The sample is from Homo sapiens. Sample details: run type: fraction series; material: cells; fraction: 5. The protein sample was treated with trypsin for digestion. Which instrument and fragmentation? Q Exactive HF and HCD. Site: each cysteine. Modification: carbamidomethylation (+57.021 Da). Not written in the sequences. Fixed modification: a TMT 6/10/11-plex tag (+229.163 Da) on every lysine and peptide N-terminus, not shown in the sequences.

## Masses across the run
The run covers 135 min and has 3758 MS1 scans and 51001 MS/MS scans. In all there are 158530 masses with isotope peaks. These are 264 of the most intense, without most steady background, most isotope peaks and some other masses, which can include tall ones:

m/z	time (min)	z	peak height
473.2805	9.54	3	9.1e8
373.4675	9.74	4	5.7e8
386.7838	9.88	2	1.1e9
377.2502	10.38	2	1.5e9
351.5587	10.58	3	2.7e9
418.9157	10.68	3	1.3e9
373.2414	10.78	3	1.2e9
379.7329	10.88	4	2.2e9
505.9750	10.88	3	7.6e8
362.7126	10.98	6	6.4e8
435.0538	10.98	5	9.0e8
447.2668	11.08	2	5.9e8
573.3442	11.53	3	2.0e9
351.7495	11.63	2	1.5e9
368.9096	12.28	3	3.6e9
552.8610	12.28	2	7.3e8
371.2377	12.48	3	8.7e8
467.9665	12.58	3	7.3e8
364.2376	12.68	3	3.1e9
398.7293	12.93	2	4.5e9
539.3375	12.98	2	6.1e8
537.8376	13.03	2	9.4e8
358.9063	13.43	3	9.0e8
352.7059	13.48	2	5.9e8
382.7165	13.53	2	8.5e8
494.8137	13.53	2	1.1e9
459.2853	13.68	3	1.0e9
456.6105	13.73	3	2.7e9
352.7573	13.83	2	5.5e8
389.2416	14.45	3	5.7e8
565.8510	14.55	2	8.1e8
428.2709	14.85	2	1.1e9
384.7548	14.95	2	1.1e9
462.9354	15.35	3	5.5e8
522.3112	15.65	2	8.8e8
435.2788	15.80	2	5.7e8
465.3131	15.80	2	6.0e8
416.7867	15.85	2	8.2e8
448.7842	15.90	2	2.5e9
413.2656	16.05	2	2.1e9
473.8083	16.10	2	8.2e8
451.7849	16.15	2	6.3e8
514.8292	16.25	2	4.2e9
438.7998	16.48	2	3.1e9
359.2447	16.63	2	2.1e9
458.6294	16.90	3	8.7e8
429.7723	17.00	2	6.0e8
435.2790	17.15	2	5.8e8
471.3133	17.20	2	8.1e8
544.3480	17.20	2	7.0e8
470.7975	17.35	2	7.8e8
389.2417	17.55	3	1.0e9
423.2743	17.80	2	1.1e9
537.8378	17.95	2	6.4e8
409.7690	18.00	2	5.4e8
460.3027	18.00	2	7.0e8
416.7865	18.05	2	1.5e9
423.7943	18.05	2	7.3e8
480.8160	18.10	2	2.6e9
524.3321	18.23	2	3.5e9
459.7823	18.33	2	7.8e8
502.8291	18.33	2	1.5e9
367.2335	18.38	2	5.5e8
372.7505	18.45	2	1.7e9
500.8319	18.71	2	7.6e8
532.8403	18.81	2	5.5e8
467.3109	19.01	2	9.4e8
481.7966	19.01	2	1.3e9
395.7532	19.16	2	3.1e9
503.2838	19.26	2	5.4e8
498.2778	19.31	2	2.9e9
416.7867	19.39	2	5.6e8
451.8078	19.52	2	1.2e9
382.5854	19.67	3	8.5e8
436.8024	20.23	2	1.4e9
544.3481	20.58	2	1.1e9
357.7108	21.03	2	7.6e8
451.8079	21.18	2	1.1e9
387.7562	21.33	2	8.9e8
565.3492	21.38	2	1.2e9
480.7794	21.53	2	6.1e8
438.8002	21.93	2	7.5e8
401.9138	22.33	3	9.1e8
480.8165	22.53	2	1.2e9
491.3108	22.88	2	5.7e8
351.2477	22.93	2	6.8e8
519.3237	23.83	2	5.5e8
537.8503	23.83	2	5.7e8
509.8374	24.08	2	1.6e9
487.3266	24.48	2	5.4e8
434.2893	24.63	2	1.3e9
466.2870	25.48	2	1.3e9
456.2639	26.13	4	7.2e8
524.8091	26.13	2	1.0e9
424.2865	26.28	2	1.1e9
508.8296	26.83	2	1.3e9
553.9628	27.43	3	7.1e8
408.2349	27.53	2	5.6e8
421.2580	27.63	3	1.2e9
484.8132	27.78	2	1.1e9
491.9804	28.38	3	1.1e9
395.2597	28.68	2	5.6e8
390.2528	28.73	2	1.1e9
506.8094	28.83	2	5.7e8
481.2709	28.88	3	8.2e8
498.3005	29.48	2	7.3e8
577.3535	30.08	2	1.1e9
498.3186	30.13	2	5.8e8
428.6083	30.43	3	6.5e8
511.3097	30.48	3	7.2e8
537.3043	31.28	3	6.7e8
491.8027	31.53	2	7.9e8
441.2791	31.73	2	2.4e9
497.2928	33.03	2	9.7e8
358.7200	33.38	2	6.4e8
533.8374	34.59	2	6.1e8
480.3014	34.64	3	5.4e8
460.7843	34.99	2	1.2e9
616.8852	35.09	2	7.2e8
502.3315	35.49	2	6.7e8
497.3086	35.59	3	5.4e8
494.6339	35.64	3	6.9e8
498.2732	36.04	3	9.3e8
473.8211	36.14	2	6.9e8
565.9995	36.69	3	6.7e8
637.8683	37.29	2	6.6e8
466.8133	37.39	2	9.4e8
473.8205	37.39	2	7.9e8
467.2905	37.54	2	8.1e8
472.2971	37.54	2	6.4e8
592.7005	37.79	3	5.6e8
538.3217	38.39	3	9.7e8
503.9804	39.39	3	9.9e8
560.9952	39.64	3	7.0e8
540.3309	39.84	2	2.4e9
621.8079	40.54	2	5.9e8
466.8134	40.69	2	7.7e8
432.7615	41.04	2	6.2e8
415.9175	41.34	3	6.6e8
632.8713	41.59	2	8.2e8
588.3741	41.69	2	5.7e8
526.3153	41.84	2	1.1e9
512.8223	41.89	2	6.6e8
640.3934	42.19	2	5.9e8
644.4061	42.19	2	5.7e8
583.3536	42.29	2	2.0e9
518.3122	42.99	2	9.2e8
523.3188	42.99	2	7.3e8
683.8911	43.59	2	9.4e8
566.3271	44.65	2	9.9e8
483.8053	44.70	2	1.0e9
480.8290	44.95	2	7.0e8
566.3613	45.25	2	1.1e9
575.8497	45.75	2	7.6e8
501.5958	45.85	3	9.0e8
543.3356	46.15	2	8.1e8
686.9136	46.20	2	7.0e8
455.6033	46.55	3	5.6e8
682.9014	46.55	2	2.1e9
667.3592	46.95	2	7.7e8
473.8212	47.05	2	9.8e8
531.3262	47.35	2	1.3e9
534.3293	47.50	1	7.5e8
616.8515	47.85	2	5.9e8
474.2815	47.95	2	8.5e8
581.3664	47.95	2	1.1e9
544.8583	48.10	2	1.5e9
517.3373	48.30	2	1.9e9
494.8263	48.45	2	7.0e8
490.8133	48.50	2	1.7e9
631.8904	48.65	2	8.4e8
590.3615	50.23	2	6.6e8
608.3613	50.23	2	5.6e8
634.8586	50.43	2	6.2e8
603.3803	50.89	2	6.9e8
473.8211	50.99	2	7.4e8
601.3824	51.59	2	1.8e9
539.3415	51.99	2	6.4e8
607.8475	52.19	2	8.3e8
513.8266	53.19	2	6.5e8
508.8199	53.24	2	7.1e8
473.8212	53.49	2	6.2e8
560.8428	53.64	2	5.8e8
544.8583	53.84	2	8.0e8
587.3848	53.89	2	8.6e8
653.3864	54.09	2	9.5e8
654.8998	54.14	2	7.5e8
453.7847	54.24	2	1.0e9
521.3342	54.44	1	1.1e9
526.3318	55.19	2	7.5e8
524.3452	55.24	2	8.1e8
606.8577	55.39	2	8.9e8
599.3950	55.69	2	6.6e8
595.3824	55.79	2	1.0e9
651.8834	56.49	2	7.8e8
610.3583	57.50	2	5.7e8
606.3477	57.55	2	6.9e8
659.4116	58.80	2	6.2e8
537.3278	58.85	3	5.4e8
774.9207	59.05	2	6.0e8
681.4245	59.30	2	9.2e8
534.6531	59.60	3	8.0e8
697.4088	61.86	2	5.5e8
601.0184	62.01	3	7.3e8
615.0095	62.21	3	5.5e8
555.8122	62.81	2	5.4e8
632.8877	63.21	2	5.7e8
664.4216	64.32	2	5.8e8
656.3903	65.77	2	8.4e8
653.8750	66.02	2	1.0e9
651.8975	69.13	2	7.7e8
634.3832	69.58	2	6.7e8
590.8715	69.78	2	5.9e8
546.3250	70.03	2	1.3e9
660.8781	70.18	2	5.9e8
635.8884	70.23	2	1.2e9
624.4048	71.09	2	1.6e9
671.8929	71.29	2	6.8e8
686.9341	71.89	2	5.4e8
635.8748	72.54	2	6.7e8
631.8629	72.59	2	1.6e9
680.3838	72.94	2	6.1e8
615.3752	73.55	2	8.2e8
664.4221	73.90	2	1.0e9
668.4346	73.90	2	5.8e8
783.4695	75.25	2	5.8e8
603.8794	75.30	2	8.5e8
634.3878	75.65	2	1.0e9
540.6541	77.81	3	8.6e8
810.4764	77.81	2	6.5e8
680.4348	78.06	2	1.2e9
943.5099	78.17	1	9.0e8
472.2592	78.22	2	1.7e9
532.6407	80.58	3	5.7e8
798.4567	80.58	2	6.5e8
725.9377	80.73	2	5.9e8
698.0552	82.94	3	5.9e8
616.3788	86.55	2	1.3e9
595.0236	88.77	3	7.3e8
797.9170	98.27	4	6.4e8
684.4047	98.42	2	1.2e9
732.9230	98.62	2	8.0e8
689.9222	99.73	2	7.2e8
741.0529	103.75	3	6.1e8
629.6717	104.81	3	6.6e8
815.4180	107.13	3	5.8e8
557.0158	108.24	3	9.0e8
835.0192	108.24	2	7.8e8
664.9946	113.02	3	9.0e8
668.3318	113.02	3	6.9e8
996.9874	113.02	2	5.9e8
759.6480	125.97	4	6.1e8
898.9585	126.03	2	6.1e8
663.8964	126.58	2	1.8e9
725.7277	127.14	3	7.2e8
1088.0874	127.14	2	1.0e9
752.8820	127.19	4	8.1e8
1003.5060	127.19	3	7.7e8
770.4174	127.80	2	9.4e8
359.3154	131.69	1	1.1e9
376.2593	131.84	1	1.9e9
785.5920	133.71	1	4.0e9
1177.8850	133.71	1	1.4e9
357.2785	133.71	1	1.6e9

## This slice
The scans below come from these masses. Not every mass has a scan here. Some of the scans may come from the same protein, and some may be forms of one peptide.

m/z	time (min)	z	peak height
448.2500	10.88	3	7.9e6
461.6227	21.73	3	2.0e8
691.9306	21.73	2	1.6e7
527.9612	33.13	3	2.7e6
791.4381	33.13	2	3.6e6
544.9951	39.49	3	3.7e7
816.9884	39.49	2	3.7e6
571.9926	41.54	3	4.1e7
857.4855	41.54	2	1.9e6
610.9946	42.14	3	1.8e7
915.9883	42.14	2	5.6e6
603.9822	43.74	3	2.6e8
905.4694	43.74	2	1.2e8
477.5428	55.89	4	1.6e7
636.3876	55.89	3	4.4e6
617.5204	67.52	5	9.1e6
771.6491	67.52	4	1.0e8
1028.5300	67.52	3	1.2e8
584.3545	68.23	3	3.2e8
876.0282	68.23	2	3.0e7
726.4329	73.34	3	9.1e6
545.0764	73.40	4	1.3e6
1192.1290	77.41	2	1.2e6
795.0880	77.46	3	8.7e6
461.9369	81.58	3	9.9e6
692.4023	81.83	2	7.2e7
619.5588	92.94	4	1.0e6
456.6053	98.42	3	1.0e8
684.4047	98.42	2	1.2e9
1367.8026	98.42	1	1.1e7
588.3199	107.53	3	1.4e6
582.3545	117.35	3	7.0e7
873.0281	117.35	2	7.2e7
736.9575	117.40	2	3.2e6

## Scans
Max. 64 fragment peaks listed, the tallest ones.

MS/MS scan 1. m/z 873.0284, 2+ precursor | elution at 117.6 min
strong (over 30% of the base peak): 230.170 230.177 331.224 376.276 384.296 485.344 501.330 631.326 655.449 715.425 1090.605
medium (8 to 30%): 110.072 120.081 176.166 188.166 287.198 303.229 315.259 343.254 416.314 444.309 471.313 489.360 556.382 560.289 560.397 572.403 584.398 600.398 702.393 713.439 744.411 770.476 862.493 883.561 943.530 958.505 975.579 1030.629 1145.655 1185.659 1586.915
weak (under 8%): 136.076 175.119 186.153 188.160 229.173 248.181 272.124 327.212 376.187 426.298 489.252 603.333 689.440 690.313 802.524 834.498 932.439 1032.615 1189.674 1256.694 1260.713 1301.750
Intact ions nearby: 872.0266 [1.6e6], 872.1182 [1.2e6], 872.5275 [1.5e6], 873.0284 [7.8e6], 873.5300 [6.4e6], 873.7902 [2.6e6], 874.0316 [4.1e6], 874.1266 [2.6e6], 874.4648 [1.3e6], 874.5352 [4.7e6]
Peak identities: 376.276 (y1 +K) | 489.360 (y2 +L) | 560.397 (y3 +A) | 689.440 (y4 +E) | 802.524 (y5 +I) | 1032.615 (y7 +TE) | 343.254 (b1 +L) | 471.313 (b2 +Q) | 584.398 (b3 +L) | 713.439 (b4 +E) | 943.530 (b6 +TE) | 1185.659 (b8 +IE) | 1256.694 (b9 +A) | 315.259 (a1) | 230.170 (cleaved tag)
ID: LQLETEIEALK
P(correct): 0.99

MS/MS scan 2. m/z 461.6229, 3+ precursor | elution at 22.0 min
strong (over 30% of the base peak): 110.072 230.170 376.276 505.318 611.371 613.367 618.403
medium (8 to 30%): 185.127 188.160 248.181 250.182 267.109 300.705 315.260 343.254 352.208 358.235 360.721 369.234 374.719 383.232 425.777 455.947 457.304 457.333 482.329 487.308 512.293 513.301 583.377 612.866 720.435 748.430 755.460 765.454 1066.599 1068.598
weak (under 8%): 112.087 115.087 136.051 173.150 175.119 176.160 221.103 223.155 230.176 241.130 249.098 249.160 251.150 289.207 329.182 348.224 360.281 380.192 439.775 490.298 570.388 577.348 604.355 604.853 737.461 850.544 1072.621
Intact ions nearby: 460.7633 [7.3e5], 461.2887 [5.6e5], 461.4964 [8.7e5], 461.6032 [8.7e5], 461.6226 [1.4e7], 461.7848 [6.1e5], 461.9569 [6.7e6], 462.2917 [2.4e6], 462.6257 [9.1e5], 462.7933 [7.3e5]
Peak identities: 376.276 (y1 +K) | 505.318 (y2 +E) | 618.403 (y3 +L) | 755.460 (y4 +H) | 343.254 (b1 +I) | 250.182 (b2++ +R) | 765.454 (b4 +EH) | 383.232 (b4++) | 439.775 (b5++ +L) | 487.308 (y2-H2O) | 512.293 (y6-NH3++) | 482.329 (b2-NH3) | 611.371 (b3-NH3) | 748.430 (b4-NH3) | 374.719 (b4-NH3++) | 315.260 (a1) | 737.461 (a4) | 455.947 (prec-NH3+++) | 223.155 (internal HL-CO) | 249.098 (internal EH-H2O) | 251.150 (internal HL) | 267.109 (internal EH) | 380.192 (internal EHL) | 110.072 (imm(H)) | 112.087 (imm(R-NH3)) | 230.170 (cleaved tag)
ID: IREHLEK
P(correct): 0.98

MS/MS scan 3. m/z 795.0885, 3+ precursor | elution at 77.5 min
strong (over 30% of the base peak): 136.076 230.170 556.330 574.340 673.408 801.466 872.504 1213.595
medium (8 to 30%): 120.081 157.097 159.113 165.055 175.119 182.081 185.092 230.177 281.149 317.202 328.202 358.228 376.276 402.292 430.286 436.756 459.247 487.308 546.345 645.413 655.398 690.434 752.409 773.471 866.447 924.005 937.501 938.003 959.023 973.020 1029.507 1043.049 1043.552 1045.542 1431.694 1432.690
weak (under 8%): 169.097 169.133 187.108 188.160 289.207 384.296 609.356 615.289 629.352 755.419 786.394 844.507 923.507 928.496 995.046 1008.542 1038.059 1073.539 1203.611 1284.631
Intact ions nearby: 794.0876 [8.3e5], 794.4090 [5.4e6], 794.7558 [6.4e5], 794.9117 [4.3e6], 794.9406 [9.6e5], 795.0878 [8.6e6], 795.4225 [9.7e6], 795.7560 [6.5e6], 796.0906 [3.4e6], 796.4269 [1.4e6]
Peak identities: 182.081 (y1 +Y) | 281.149 (y2 +V) | 317.202 (b1 +S) | 430.286 (b2 +L) | 487.308 (b3 +G) | 574.340 (b4 +S) | 673.408 (b5 +V) | 801.466 (b6 +Q) | 872.504 (b7 +A) | 752.409 (b13++) | 937.501 (b17++) | 973.020 (b18++ +A) | 1008.542 (b19++ +A) | 556.330 (b4-H2O) | 655.398 (b5-H2O) | 928.496 (b17-H2O++) | 1043.049 (b20-H2O++) | 289.207 (a1) | 402.292 (a2) | 546.345 (a4) | 645.413 (a5) | 773.471 (a6) | 844.507 (a7) | 157.097 (internal PS-CO) | 159.113 (internal SV-CO) | 169.097 (internal AP) | 185.092 (internal PS) | 187.108 (internal SV) | 136.076 (imm(Y)) | 230.170 (cleaved tag) | 938.003 (b17++ M+1) | 1043.552 (b20-H2O++ M+1)
ID: SLGSVQAPSYGARPVSSAASVY
P(correct): 0.99

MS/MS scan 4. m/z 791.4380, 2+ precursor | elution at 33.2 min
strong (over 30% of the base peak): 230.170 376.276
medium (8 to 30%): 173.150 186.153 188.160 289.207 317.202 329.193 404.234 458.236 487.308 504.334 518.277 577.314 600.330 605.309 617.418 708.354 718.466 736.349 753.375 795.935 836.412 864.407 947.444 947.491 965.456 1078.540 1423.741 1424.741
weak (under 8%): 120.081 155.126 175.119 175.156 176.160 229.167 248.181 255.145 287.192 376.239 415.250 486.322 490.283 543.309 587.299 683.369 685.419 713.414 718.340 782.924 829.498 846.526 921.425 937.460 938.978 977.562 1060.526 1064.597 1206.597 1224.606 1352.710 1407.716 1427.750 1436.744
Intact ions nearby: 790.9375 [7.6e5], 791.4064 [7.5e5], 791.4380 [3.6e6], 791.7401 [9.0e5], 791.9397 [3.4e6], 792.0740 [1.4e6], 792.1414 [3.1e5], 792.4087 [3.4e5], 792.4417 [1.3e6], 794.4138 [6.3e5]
Peak identities: 376.276 (y1 +K) | 504.334 (y2 +Q) | 617.418 (y3 +I) | 718.466 (y4 +T) | 846.526 (y5 +Q) | 977.562 (y6 +M) | 1064.597 (y7 +S) | 317.202 (b1 +S) | 404.234 (b2 +S) | 518.277 (b3 +N) | 605.309 (b4 +S) | 736.349 (b5 +M) | 864.407 (b6 +Q) | 965.456 (b7 +T) | 1078.540 (b8 +I) | 1206.597 (b9 +Q) | 486.322 (y2-H2O) | 487.308 (y2-NH3) | 829.498 (y5-NH3) | 415.250 (y5-NH3++) | 587.299 (b4-H2O) | 718.340 (b5-H2O) | 947.444 (b7-H2O) | 1060.526 (b8-H2O) | 289.207 (a1) | 376.239 (a2) | 490.283 (a3) | 577.314 (a4) | 708.354 (a5) | 836.412 (a6) | 937.460 (a7) | 782.924 (prec-NH3++) | 230.170 (cleaved tag)
ID: SSNSMQTIQK
P(correct): 0.99

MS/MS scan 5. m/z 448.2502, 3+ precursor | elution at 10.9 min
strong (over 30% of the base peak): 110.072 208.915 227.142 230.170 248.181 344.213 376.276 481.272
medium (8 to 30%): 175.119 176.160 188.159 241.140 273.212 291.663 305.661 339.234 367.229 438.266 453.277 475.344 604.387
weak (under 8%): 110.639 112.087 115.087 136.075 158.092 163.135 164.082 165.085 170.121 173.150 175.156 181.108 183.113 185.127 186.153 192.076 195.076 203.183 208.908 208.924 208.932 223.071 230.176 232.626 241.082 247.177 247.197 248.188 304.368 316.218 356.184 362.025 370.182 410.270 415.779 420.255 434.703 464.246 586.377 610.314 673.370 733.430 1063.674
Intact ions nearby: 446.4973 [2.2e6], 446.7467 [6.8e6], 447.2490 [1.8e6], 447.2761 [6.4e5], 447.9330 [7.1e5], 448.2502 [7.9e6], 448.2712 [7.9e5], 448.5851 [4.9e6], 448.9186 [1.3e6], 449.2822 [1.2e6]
Peak identities: 376.276 (y1 +K) | 475.344 (y2 +V) | 604.387 (y3 +E) | 733.430 (y4 +E) | 344.213 (b1 +N) | 481.272 (b2 +H) | 241.140 (b2++) | 610.314 (b3 +E) | 305.661 (b3++) | 370.182 (b4++ +E) | 434.703 (b5++ +E) | 586.377 (y3-H2O) | 464.246 (b2-NH3) | 232.626 (b2-NH3++) | 316.218 (a1) | 453.277 (a2) | 110.072 (imm(H)) | 230.170 (cleaved tag)
ID: NHEEEVK
P(correct): 0.99

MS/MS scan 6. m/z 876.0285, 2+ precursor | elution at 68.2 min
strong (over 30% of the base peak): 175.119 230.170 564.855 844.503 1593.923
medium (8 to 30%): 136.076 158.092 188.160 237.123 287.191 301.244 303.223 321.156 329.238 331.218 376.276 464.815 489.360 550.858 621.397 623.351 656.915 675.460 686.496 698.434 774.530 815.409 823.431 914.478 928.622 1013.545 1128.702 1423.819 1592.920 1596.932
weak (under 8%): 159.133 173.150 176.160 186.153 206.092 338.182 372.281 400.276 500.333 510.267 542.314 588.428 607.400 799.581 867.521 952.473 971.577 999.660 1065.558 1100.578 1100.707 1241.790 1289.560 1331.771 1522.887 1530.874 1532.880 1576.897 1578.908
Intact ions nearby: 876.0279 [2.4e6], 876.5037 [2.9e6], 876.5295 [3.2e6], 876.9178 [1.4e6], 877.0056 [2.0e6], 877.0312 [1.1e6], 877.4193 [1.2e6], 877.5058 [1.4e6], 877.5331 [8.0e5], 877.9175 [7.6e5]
Peak identities: 175.119 (y1 +R) | 338.182 (y2 +Y) | 510.267 (y4 +AT) | 623.351 (y5 +I) | 823.431 (y7 +AE) | 952.473 (y8 +E) | 1065.558 (y9 +L) | 329.238 (b1 +V) | 686.496 (b2 +K) | 799.581 (b3 +L) | 928.622 (b4 +E) | 999.660 (b5 +A) | 500.333 (b5++) | 1128.702 (b6 +E) | 564.855 (b6++) | 1241.790 (b7 +I) | 621.397 (b7++) | 656.915 (b8++ +A) | 158.092 (y1-NH3) | 321.156 (y2-NH3) | 698.434 (b9-H2O++) | 301.244 (a1) | 1100.707 (a6) | 867.521 (prec-NH3++) | 136.076 (imm(Y)) | 230.170 (cleaved tag)
ID: VKLEAEIATYR
P(correct): 0.99

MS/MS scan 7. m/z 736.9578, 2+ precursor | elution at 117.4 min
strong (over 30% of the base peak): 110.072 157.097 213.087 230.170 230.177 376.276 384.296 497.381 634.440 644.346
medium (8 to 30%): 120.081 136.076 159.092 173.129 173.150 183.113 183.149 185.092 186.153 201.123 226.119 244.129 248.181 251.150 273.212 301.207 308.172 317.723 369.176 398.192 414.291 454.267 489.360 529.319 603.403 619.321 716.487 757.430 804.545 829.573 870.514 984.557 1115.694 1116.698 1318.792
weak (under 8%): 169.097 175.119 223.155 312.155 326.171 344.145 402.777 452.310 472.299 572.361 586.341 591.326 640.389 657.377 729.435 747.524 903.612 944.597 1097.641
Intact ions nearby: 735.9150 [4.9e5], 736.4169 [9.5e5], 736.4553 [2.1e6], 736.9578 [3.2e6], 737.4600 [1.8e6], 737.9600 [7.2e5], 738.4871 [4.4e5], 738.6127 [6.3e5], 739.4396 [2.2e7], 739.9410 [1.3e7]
Peak identities: 376.276 (y1 +K) | 489.360 (y2 +L) | 603.403 (y3 +N) | 716.487 (y4 +L) | 829.573 (y5 +I) | 944.597 (y6 +D) | 301.207 (b1 +A) | 414.291 (b2 +L) | 529.319 (b3 +D) | 644.346 (b4 +D) | 757.430 (b5 +I) | 870.514 (b6 +L) | 984.557 (b7 +N) | 1097.641 (b8 +L) | 273.212 (a1) | 729.435 (a5) | 344.145 (internal LDD) | 230.170 (cleaved tag)
ID: ALDDILNLK
P(correct): 0.99

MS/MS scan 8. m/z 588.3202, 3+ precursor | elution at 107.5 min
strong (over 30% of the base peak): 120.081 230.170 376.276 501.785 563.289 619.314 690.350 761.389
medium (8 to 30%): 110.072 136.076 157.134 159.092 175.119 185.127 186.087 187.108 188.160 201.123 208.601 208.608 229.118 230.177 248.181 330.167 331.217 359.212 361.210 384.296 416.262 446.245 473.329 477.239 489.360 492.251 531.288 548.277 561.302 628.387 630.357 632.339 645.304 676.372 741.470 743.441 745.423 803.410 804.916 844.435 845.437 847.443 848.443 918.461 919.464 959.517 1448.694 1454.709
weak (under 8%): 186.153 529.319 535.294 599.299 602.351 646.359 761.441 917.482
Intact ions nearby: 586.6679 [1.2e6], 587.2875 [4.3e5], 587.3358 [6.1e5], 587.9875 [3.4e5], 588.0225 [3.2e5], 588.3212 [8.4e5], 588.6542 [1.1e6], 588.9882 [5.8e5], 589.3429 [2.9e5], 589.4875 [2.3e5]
Peak identities: 175.119 (y1 +R) | 416.262 (y3 +LQ) | 531.288 (y4 +D) | 630.357 (y5 +V) | 743.441 (y6 +I) | 959.517 (y8 +TD) | 361.210 (b1 +M) | 492.251 (b2 +M) | 563.289 (b3 +A) | 676.372 (b4 +L) | 535.294 (a3) | 230.170 (cleaved tag)
ID: MMALQTDIVDLQR
P(correct): 0.99

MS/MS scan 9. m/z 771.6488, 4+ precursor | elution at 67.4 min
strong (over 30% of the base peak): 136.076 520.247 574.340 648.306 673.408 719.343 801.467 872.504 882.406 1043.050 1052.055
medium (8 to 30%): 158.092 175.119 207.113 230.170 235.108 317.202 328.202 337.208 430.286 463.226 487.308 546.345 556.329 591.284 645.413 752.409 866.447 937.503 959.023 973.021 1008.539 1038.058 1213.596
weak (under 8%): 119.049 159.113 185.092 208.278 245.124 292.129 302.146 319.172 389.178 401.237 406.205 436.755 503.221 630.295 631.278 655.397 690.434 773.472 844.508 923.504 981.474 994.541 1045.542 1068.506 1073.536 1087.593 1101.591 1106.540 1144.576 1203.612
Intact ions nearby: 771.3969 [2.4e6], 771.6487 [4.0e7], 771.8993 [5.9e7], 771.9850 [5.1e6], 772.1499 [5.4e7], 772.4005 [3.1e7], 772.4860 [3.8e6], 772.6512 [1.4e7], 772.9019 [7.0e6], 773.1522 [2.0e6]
Against scan 3, the neutral mass is about 700.32 Da heavier. Shared peaks include that scan's b4, b5, b6, b7, b13++, b17++, b18++ and b19++. Moved by the same mass: scan 3's y1 to 882.406 (y10 here), y2 to 981.474 (y11 here).
Peak identities: 175.119 (y1 +R) | 319.172 (y3 +GS) | 406.205 (y4 +S) | 463.226 (y5 +G) | 520.247 (y6 +G) | 591.284 (y7 +A) | 648.306 (y8 +G) | 719.343 (y9 +A) | 882.406 (y10 +Y) | 981.474 (y11 +V) | 1068.506 (y12 +S) | 1106.540 (y24++) | 317.202 (b1 +S) | 430.286 (b2 +L) | 487.308 (b3 +G) | 574.340 (b4 +S) | 673.408 (b5 +V) | 801.467 (b6 +Q) | 872.504 (b7 +A) | 752.409 (b13++) | 937.503 (b17++) | 973.021 (b18++ +A) | 1008.539 (b19++ +A) | 1052.055 (b20++ +S) | 1101.591 (b21++ +V) | 158.092 (y1-NH3) | 245.124 (y2-NH3) | 302.146 (y3-NH3) | 389.178 (y4-NH3) | 503.221 (y6-NH3) | 630.295 (y8-H2O) | 631.278 (y8-NH3) | 556.329 (b4-H2O) | 655.397 (b5-H2O) | 1043.050 (b20-H2O++) | 546.345 (a4) | 645.413 (a5) | 773.472 (a6) | 844.508 (a7) | 185.092 (internal PS) | 207.113 (internal YA-CO) | 235.108 (internal YA) | 292.129 (internal YGA) | 136.076 (imm(Y)) | 230.170 (cleaved tag)
ID: SLGSVQAPSYGARPVSSAASVYAGAGGSGSR
P(correct): 0.99

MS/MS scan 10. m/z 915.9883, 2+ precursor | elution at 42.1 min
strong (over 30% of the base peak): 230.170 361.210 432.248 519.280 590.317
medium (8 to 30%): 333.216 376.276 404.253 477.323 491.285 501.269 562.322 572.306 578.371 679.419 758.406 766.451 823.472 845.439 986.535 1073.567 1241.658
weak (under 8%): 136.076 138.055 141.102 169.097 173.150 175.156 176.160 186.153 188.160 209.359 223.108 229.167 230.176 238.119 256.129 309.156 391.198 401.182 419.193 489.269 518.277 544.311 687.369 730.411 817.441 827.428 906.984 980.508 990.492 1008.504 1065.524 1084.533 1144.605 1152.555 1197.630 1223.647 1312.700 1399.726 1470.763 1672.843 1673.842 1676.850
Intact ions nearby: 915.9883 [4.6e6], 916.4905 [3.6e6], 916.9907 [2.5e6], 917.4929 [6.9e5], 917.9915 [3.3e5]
Peak identities: 376.276 (y1 +K) | 477.323 (y2 +T) | 578.371 (y3 +T) | 679.419 (y4 +T) | 766.451 (y5 +S) | 823.472 (y6 +G) | 986.535 (y7 +Y) | 1073.567 (y8 +S) | 1144.605 (y9 +A) | 1241.658 (y10 +P) | 1312.700 (y11 +A) | 1399.726 (y12 +S) | 1470.763 (y13 +A) | 361.210 (b1 +M) | 432.248 (b2 +A) | 519.280 (b3 +S) | 590.317 (b4 +A) | 687.369 (b5 +P) | 758.406 (b6 +A) | 845.439 (b7 +S) | 1008.504 (b8 +Y) | 1065.524 (b9 +G) | 1152.555 (b10 +S) | 1223.647 (y10-H2O) | 501.269 (b3-H2O) | 572.306 (b4-H2O) | 827.428 (b7-H2O) | 990.492 (b8-H2O) | 333.216 (a1) | 404.253 (a2) | 491.285 (a3) | 562.322 (a4) | 730.411 (a6) | 817.441 (a7) | 980.508 (a8) | 906.984 (prec-H2O++) | 141.102 (internal AP-CO) | 169.097 (internal AP) | 238.119 (internal SAP-H2O) | 256.129 (internal SAP) | 419.193 (internal PASY) | 136.076 (imm(Y)) | 230.170 (cleaved tag)
ID: MASAPASYGSTTTK
P(correct): 0.99

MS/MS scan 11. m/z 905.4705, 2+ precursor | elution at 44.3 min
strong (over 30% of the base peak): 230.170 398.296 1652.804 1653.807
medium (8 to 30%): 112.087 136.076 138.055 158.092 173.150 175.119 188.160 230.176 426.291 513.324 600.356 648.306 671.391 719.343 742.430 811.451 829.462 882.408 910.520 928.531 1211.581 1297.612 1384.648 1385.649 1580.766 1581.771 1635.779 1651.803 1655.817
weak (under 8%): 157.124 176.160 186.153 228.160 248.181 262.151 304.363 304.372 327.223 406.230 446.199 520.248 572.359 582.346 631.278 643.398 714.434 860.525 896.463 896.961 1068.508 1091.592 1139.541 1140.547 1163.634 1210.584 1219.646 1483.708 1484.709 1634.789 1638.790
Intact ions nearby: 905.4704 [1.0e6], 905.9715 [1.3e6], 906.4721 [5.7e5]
Relative to scan 9, this peptide measures about 1273.64 Da lighter. Recurring here: that scan's y1, y6, y8, y9, y10 and y12.
Peak identities: 175.119 (y1 +R) | 262.151 (y2 +S) | 520.248 (y6) | 648.306 (y8 +GA) | 719.343 (y9 +A) | 882.408 (y10 +Y) | 1068.508 (y12 +SV) | 1139.541 (y13 +A) | 1210.584 (y14 +A) | 1297.612 (y15 +S) | 1384.648 (y16 +S) | 1483.708 (y17 +V) | 327.223 (b1 +P) | 426.291 (b2 +V) | 513.324 (b3 +S) | 600.356 (b4 +S) | 671.391 (b5 +A) | 742.430 (b6 +A) | 829.462 (b7 +S) | 928.531 (b8 +V) | 1091.592 (b9 +Y) | 1219.646 (b11 +AG) | 158.092 (y1-NH3) | 446.199 (y5-NH3) | 631.278 (y8-NH3) | 582.346 (b4-H2O) | 811.451 (b7-H2O) | 910.520 (b8-H2O) | 398.296 (a2) | 572.359 (a4) | 643.398 (a5) | 714.434 (a6) | 896.463 (prec-H2O++) | 896.961 (prec-NH3++) | 112.087 (imm(R-NH3)) | 136.076 (imm(Y)) | 230.170 (cleaved tag) | 1140.547 (y13 M+1) | 1385.649 (y16 M+1) | 1484.709 (y17 M+1)
ID: PVSSAASVYAGAGGSGSR
P(correct): 0.99

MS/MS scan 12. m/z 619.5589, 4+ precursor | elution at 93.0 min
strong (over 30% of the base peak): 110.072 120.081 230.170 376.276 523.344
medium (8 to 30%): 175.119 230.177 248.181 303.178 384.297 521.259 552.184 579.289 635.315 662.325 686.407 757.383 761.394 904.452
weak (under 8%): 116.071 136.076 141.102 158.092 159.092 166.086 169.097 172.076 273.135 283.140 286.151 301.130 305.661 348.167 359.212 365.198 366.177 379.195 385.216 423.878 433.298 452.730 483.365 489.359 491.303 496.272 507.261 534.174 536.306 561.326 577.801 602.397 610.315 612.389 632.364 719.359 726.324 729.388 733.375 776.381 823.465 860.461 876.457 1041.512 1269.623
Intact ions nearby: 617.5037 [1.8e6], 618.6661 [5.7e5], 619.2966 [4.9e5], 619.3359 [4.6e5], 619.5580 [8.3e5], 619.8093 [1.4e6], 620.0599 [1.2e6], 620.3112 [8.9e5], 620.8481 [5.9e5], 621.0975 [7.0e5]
Peak identities: 175.119 (y1 +R) | 303.178 (y2 +Q) | 579.289 (y4 +FE) | 726.324 (y5 +M[Oxidation]) | 359.212 (b1 +E) | 496.272 (b2 +H) | 610.315 (b3 +N) | 305.661 (b3++) | 757.383 (b4 +F) | 379.195 (b4++) | 904.452 (b5 +F) | 452.730 (b5++) | 1041.512 (b6 +H) | 521.259 (b6++) | 577.801 (b7++ +L) | 1269.623 (b8 +D) | 635.315 (b8++) | 423.878 (b8+++) | 719.359 (b10++ +PA) | 776.381 (b11++ +N) | 158.092 (y1-NH3) | 286.151 (y2-NH3) | 662.325 (y5-CH4SO) | 761.394 (y6-CH4SO) | 860.461 (y7-CH4SO) | 729.388 (a4) | 876.457 (a5) | 141.102 (internal PA-CO) | 169.097 (internal PA) | 283.140 (internal PAN) | 366.177 (internal HLD) | 110.072 (imm(H)) | 120.081 (imm(F)) | 230.170 (cleaved tag)
ID: EHNFFHLDPANVVM[Oxidation]FEQR
P(correct): 0.99

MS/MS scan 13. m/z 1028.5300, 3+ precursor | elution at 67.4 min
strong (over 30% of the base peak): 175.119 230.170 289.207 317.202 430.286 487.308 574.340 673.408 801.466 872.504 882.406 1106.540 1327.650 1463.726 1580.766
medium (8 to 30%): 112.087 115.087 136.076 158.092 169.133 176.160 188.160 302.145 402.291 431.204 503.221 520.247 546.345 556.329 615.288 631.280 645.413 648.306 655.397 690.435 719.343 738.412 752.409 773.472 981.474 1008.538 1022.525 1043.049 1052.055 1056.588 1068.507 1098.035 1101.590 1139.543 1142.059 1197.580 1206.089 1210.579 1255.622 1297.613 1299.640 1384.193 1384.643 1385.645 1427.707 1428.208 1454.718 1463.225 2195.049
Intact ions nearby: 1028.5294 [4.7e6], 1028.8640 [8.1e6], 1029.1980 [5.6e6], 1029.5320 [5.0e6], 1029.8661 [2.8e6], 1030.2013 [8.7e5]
The same neutral mass as scan 9, in a different charge state and at about the same time. Shared peaks include that scan's y1, y6, y8, y9, y10, y11, y12 and y24++.
Peak identities: 175.119 (y1 +R) | 520.247 (y6) | 648.306 (y8 +GA) | 719.343 (y9 +A) | 882.406 (y10 +Y) | 981.474 (y11 +V) | 1068.507 (y12 +S) | 1139.543 (y13 +A) | 1210.579 (y14 +A) | 1297.613 (y15 +S) | 1384.643 (y16 +S) | 1580.766 (y18 +PV) | 1106.540 (y24++) | 1142.059 (y25++ +A) | 1206.089 (y26++ +Q) | 1255.622 (y27++ +V) | 1327.650 (y29++ +GS) | 1384.193 (y30++ +L) | 317.202 (b1 +S) | 430.286 (b2 +L) | 487.308 (b3 +G) | 574.340 (b4 +S) | 673.408 (b5 +V) | 801.466 (b6 +Q) | 872.504 (b7 +A) | 1056.588 (b9 +PS) | 752.409 (b13++) | 1008.538 (b19++) | 1052.055 (b20++ +S) | 1101.590 (b21++ +V) | 158.092 (y1-NH3) | 302.145 (y3-NH3) | 503.221 (y6-NH3) | 631.280 (y8-NH3) | 2195.049 (y24-NH3) | 1098.035 (y24-NH3++) | 1197.580 (y26-NH3++) | 556.329 (b4-H2O) | 655.397 (b5-H2O) | 1043.049 (b20-H2O++) | 289.207 (a1) | 402.291 (a2) | 546.345 (a4) | 645.413 (a5) | 773.472 (a6) | 1022.525 (prec-H2O+++) | 112.087 (imm(R-NH3)) | 136.076 (imm(Y)) | 230.170 (cleaved tag) | 1385.645 (y16 M+1)
ID: SLGSVQAPSYGARPVSSAASVYAGAGGSGSR
P(correct): 0.99

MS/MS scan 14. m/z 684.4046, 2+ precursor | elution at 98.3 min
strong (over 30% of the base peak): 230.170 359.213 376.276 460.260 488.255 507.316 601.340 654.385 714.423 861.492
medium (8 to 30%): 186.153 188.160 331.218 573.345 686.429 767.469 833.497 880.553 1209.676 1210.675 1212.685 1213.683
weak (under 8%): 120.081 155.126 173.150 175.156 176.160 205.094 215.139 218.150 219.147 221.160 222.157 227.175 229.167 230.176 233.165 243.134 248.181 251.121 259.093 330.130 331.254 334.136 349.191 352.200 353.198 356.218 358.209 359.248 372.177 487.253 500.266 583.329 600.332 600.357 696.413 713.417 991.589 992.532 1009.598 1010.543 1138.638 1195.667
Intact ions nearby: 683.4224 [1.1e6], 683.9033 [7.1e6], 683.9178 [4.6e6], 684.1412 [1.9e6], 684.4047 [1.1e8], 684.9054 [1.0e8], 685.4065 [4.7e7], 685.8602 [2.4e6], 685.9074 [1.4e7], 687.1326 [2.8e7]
Peak identities: 376.276 (y1 +K) | 507.316 (y2 +M) | 654.385 (y3 +F) | 767.469 (y4 +L) | 880.553 (y5 +L) | 1009.598 (y6 +E) | 359.213 (b1 +E) | 488.255 (b2 +E) | 601.340 (b3 +L) | 714.423 (b4 +L) | 861.492 (b5 +F) | 992.532 (b6 +M) | 359.248 (y1-NH3) | 991.589 (y6-H2O) | 583.329 (b3-H2O) | 696.413 (b4-H2O) | 331.218 (a1) | 460.260 (a2) | 573.345 (a3) | 686.429 (a4) | 833.497 (a5) | 215.139 (internal EL-CO) | 227.175 (internal LL) | 243.134 (internal EL) | 356.218 (internal ELL) | 120.081 (imm(F)) | 230.170 (cleaved tag)
ID: EELLFMK
P(correct): 0.99

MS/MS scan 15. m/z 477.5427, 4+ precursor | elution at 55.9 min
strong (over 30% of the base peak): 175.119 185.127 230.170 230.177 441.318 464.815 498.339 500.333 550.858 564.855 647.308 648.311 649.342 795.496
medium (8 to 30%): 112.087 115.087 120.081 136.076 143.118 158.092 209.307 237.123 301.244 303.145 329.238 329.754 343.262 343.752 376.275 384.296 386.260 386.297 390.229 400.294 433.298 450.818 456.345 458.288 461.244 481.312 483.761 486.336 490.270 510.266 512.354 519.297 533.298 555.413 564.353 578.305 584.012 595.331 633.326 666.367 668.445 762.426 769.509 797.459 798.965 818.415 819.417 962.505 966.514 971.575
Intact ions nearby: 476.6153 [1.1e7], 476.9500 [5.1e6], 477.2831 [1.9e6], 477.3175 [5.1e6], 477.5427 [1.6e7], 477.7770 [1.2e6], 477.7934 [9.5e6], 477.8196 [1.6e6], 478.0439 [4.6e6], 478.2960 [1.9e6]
Compared with scan 6, this peptide measures about 156.10 Da heavier. Recurring here: scan 6's b1, b5++, b6++ and y1. Shifted by that mass: that scan's y4 to 666.367 (y5 here).
Peak identities: 175.119 (y1 +R) | 595.331 (y4 +TYR) | 666.367 (y5 +A) | 390.229 (y6++ +I) | 490.270 (y8++ +AE) | 329.238 (b1 +V) | 343.752 (b2++ +K) | 400.294 (b3++ +L) | 464.815 (b4++ +E) | 500.333 (b5++ +A) | 564.855 (b6++ +E) | 158.092 (y1-NH3) | 578.305 (y4-NH3) | 649.342 (y5-NH3) | 762.426 (y6-NH3) | 962.505 (y8-NH3) | 301.244 (a1) | 112.087 (imm(R-NH3)) | 136.076 (imm(Y)) | 230.170 (cleaved tag)
ID: VKLEAEIATYRR
P(correct): 0.99

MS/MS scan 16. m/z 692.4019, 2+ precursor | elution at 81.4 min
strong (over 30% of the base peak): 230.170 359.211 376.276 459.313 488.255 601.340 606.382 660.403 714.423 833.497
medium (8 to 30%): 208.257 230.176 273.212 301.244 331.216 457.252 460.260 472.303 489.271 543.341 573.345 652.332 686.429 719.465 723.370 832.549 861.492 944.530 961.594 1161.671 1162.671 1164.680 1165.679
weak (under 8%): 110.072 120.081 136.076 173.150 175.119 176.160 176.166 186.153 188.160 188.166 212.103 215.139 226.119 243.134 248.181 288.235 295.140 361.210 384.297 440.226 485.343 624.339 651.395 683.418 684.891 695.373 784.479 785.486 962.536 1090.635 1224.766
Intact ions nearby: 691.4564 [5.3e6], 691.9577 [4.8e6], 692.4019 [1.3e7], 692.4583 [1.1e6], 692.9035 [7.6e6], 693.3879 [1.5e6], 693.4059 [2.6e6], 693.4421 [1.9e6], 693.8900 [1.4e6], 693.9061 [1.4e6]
Against scan 14, this peptide measures about 15.99 Da heavier. Shared peaks include scan 14's b1, b2, b3, b4, b5 and y1.
Peak identities: 376.276 (y1 +K) | 359.211 (b1 +E) | 488.255 (b2 +E) | 601.340 (b3 +L) | 714.423 (b4 +L) | 861.492 (b5 +F) | 459.313 (y2-CH4SO) | 606.382 (y3-CH4SO) | 719.465 (y4-CH4SO) | 832.549 (y5-CH4SO) | 961.594 (y6-CH4SO) | 944.530 (b6-CH4SO) | 331.216 (a1) | 460.260 (a2) | 573.345 (a3) | 686.429 (a4) | 833.497 (a5) | 660.403 (prec-CH4SO++) | 120.081 (imm(F)) | 230.170 (cleaved tag)
ID: EELLFM[Oxidation]K
P(correct): 0.99

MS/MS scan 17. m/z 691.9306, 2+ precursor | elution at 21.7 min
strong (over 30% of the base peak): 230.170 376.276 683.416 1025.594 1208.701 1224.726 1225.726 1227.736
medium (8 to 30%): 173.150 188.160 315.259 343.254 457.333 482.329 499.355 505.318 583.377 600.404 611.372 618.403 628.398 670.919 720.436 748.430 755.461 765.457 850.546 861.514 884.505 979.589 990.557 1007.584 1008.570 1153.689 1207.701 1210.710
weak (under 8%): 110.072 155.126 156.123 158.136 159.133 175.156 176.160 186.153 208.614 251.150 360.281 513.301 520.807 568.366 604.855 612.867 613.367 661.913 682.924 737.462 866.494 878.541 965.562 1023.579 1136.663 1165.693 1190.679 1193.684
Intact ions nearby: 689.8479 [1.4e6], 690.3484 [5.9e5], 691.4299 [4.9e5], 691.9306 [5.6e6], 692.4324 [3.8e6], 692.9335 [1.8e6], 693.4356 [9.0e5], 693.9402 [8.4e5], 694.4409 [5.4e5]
Same neutral mass as scan 2, in a different charge state and at about the same time. Shared peaks include scan 2's b1, b4, y1, y2, y3 and y4.
Peak identities: 376.276 (y1 +K) | 505.318 (y2 +E) | 618.403 (y3 +L) | 755.461 (y4 +H) | 884.505 (y5 +E) | 520.807 (y6++ +R) | 343.254 (b1 +I) | 499.355 (b2 +R) | 628.398 (b3 +E) | 765.457 (b4 +H) | 878.541 (b5 +L) | 1007.584 (b6 +E) | 866.494 (y5-H2O) | 1023.579 (y6-NH3) | 482.329 (b2-NH3) | 611.372 (b3-NH3) | 748.430 (b4-NH3) | 861.514 (b5-NH3) | 990.557 (b6-NH3) | 315.259 (a1) | 600.404 (a3) | 737.462 (a4) | 850.546 (a5) | 979.589 (a6) | 682.924 (prec-H2O++) | 683.416 (prec-NH3++) | 110.072 (imm(H)) | 230.170 (cleaved tag)
ID: IREHLEK
P(correct): 0.98

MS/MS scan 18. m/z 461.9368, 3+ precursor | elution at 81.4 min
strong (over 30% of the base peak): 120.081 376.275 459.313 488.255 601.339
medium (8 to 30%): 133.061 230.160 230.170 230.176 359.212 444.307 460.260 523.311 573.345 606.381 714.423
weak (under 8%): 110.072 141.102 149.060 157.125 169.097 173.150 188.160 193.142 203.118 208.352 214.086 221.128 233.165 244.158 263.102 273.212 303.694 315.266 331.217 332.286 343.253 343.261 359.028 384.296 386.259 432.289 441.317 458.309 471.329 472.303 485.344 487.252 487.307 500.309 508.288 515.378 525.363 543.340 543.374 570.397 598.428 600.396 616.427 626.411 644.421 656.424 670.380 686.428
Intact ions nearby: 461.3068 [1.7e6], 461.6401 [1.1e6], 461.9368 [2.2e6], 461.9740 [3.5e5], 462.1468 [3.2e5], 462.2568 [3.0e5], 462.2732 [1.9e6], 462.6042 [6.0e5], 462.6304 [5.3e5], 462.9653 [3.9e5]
Same neutral mass as scan 16, at another charge and at about the same time. Recurring here: scan 16's b1, b2, b3, b4 and y1.
Peak identities: 376.275 (y1 +K) | 523.311 (y2 +M[Oxidation]) | 670.380 (y3 +F) | 359.212 (b1 +E) | 488.255 (b2 +E) | 601.339 (b3 +L) | 714.423 (b4 +L) | 459.313 (y2-CH4SO) | 606.381 (y3-CH4SO) | 331.217 (a1) | 460.260 (a2) | 573.345 (a3) | 686.428 (a4) | 120.081 (imm(F)) | 230.170 (cleaved tag)
ID: EELLFM[Oxidation]K
P(correct): 0.99

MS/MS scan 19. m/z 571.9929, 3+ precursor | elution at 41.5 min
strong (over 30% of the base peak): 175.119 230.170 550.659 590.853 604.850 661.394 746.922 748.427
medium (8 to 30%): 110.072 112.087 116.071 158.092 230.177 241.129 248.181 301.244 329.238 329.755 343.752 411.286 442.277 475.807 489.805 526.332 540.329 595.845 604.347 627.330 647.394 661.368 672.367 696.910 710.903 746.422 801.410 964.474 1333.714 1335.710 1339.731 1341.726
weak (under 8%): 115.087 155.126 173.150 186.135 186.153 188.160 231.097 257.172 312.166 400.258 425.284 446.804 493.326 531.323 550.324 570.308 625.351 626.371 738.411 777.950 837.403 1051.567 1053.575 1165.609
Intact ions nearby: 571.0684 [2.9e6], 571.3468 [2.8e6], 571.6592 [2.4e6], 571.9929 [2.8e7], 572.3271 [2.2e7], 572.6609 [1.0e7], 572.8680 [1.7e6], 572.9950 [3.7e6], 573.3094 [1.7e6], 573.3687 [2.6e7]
Peak identities: 175.119 (y1 +R) | 329.238 (b1 +V) | 343.752 (b2++ +K) | 425.284 (b3++ +Y) | 489.805 (b4++ +E) | 540.329 (b5++ +T) | 604.850 (b6++ +E) | 661.394 (b7++ +L) | 696.910 (b8++ +A) | 158.092 (y1-NH3) | 442.277 (y4-CH4SO) | 672.367 (y6-CH4SO) | 801.410 (y7-CH4SO) | 964.474 (y8-CH4SO) | 531.323 (b5-H2O++) | 595.845 (b6-H2O++) | 301.244 (a1) | 550.659 (prec-CH4SO+++) | 112.087 (imm(R-NH3)) | 230.170 (cleaved tag)
ID: VKYETELAM[Oxidation]R
P(correct): 0.99

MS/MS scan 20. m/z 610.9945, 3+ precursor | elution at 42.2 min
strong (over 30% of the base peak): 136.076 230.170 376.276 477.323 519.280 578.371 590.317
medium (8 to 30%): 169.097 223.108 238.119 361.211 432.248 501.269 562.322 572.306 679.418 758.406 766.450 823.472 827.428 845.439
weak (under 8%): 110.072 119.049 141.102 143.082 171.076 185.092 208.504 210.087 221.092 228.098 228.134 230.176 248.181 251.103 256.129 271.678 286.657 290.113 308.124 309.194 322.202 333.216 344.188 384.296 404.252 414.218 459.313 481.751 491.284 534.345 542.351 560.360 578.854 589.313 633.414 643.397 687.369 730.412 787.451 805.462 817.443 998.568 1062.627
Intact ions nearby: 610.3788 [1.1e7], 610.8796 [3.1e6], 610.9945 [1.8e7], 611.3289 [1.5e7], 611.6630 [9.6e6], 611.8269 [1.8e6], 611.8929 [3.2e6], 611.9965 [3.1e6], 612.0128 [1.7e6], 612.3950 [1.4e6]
Same neutral mass as scan 10, in a different charge state and at about the same time. Shared peaks include scan 10's b6, b7, y1, y2, y3, y4, y5 and y6.
Peak identities: 376.276 (y1 +K) | 477.323 (y2 +T) | 578.371 (y3 +T) | 679.418 (y4 +T) | 766.450 (y5 +S) | 823.472 (y6 +G) | 361.211 (b1 +M) | 432.248 (b2 +A) | 519.280 (b3 +S) | 590.317 (b4 +A) | 687.369 (b5 +P) | 758.406 (b6 +A) | 845.439 (b7 +S) | 459.313 (y2-H2O) | 560.360 (y3-H2O) | 805.462 (y6-H2O) | 501.269 (b3-H2O) | 572.306 (b4-H2O) | 827.428 (b7-H2O) | 333.216 (a1) | 404.252 (a2) | 491.284 (a3) | 562.322 (a4) | 730.412 (a6) | 817.443 (a7) | 141.102 (internal AP-CO) | 169.097 (internal AP) | 221.092 (internal YG) | 223.108 (internal SY-CO) | 238.119 (internal SAP-H2O) | 251.103 (internal SY) | 256.129 (internal SAP) | 290.113 (internal SYG-H2O) | 308.124 (internal SYG) | 136.076 (imm(Y)) | 230.170 (cleaved tag)
ID: MASAPASYGSTTTK
P(correct): 0.99

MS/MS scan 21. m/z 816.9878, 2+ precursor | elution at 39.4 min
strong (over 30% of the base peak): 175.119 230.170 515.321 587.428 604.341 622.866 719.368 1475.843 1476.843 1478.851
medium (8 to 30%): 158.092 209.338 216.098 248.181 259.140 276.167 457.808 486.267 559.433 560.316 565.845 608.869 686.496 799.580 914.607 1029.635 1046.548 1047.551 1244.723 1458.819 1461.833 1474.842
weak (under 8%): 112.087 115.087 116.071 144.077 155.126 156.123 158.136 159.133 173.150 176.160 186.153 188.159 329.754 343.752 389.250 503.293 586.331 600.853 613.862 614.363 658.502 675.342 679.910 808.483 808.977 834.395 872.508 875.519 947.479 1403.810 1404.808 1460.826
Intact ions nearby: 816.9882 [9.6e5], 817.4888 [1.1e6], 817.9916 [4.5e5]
Peak identities: 175.119 (y1 +R) | 276.167 (y2 +T) | 389.250 (y3 +I) | 503.293 (y4 +N) | 604.341 (y5 +T) | 719.368 (y6 +D) | 834.395 (y7 +D) | 947.479 (y8 +I) | 1046.548 (y9 +V) | 587.428 (b1 +K) | 686.496 (b2 +V) | 799.580 (b3 +I) | 914.607 (b4 +D) | 1029.635 (b5 +D) | 515.321 (b5++) | 565.845 (b6++ +T) | 1244.723 (b7 +N) | 622.866 (b7++) | 158.092 (y1-NH3) | 259.140 (y2-NH3) | 486.267 (y4-NH3) | 586.331 (y5-H2O) | 613.862 (b7-H2O++) | 559.433 (a1) | 658.502 (a2) | 216.098 (internal TN) | 112.087 (imm(R-NH3)) | 230.170 (cleaved tag) | 614.363 (b7-H2O++ M+1) | 1047.551 (y9 M+1)
ID: KVIDDTNITR
P(correct): 0.99

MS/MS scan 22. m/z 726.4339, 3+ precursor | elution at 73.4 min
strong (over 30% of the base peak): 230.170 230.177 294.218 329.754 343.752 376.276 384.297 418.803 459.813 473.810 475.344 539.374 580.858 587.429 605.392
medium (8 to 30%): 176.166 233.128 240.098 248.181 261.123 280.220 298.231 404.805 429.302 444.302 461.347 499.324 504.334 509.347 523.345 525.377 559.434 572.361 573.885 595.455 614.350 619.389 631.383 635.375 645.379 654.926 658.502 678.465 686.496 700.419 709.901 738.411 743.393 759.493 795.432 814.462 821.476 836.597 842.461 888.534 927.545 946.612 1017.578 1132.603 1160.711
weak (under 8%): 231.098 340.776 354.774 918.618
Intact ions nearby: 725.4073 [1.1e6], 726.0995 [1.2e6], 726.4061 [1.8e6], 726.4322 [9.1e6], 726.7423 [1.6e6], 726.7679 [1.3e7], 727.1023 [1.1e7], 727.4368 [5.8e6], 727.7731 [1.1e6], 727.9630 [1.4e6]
Peak identities: 376.276 (y1 +K) | 475.344 (y2 +V) | 759.493 (y5 +GNL) | 888.534 (y6 +E) | 1017.578 (y7 +E) | 1132.603 (y8 +D) | 587.429 (b1 +K) | 294.218 (b1++) | 686.496 (b2 +V) | 343.752 (b2++) | 946.612 (b4 +PY) | 473.810 (b4++) | 523.345 (b5++ +V) | 1160.711 (b6 +D) | 580.858 (b6++) | 645.379 (b7++ +E) | 709.901 (b8++ +E) | 738.411 (b9++ +G) | 795.432 (b10++ +N) | 559.434 (a1) | 658.502 (a2) | 918.618 (a4) | 233.128 (internal PY-CO) | 261.123 (internal PY) | 230.170 (cleaved tag)
ID: KVPYVDEEGNLVK
P(correct): 0.99

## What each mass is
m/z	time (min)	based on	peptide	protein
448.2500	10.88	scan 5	NHEEEVK	KRT18 (or a close relative)
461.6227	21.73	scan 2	IREHLEK	KRT18 (or a close relative)
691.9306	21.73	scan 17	IREHLEK	KRT18 (or a close relative)
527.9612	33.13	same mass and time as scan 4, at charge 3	SSNSMQTIQK	KRT18 (or a close relative)
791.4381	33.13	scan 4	SSNSMQTIQK	KRT18 (or a close relative)
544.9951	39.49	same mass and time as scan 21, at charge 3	KVIDDTNITR	KRT18 (or a close relative)
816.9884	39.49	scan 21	KVIDDTNITR	KRT18 (or a close relative)
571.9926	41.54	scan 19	VKYETELAM[Oxidation]R	KRT18 (or a close relative)
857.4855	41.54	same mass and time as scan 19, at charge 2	VKYETELAM[Oxidation]R	KRT18 (or a close relative)
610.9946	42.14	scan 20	MASAPASYGSTTTK	SCFD1
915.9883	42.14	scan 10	MASAPASYGSTTTK	SCFD1
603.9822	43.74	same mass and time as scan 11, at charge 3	PVSSAASVYAGAGGSGSR	KRT18 (or a close relative)
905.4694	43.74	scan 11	PVSSAASVYAGAGGSGSR	KRT18 (or a close relative)
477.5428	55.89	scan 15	VKLEAEIATYRR	KRT18 (or a close relative)
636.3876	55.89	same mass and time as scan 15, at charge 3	VKLEAEIATYRR	KRT18 (or a close relative)
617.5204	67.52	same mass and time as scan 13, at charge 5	SLGSVQAPSYGARPVSSAASVYAGAGGSGSR	KRT18 (or a close relative)
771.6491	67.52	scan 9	SLGSVQAPSYGARPVSSAASVYAGAGGSGSR	KRT18 (or a close relative)
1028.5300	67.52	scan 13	SLGSVQAPSYGARPVSSAASVYAGAGGSGSR	KRT18 (or a close relative)
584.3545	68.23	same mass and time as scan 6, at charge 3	VKLEAEIATYR	KRT18 (or a close relative)
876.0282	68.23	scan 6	VKLEAEIATYR	KRT18 (or a close relative)
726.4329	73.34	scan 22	KVPYVDEEGNLVK	UAP1L1
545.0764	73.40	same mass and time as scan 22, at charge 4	KVPYVDEEGNLVK	UAP1L1
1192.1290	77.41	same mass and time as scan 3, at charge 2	SLGSVQAPSYGARPVSSAASVY	KRT18 (or a close relative)
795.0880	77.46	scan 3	SLGSVQAPSYGARPVSSAASVY	KRT18 (or a close relative)
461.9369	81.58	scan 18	EELLFM[Oxidation]K	KRT18 (or a close relative)
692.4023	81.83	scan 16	EELLFM[Oxidation]K	KRT18 (or a close relative)
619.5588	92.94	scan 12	EHNFFHLDPANVVM[Oxidation]FEQR	UAP1L1
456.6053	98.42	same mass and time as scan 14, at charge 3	EELLFMK	KRT18 (or a close relative)
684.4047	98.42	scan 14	EELLFMK	KRT18 (or a close relative)
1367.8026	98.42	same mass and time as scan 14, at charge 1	EELLFMK	KRT18 (or a close relative)
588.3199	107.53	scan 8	MMALQTDIVDLQR	IKBKB
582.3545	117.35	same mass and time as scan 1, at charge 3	LQLETEIEALK	KRT18 (or a close relative)
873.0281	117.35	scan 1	LQLETEIEALK	KRT18 (or a close relative)
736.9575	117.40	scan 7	ALDDILNLK	IKBKB

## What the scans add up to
- Scans 1, 2, 3, 4, 5, 6, 9, 11, 13, 14, 15, 16, 17, 18, 19 and 21: 12 peptides of Keratin, type I cytoskeletal 18 (KRT18, P05783). These scans cover residues 15-45, 112-118, 166-175, 187-214, 216-222, 371-382 and 398-407 of its 430 residues. 1 of the peptides could also come from a close relative.
- Scans 7 and 8: 2 peptides of Inhibitor of nuclear factor kappa-B kinase subunit beta (IKBKB, O14920). These scans cover residues 302-310 and 537-549 of its 756 residues.
- Scans 12 and 22: 2 peptides of UDP-N-acetylhexosamine pyrophosphorylase-like protein 1 (UAP1L1, Q3KQV9). These scans cover residues 183-200 and 360-372 of its 507 residues.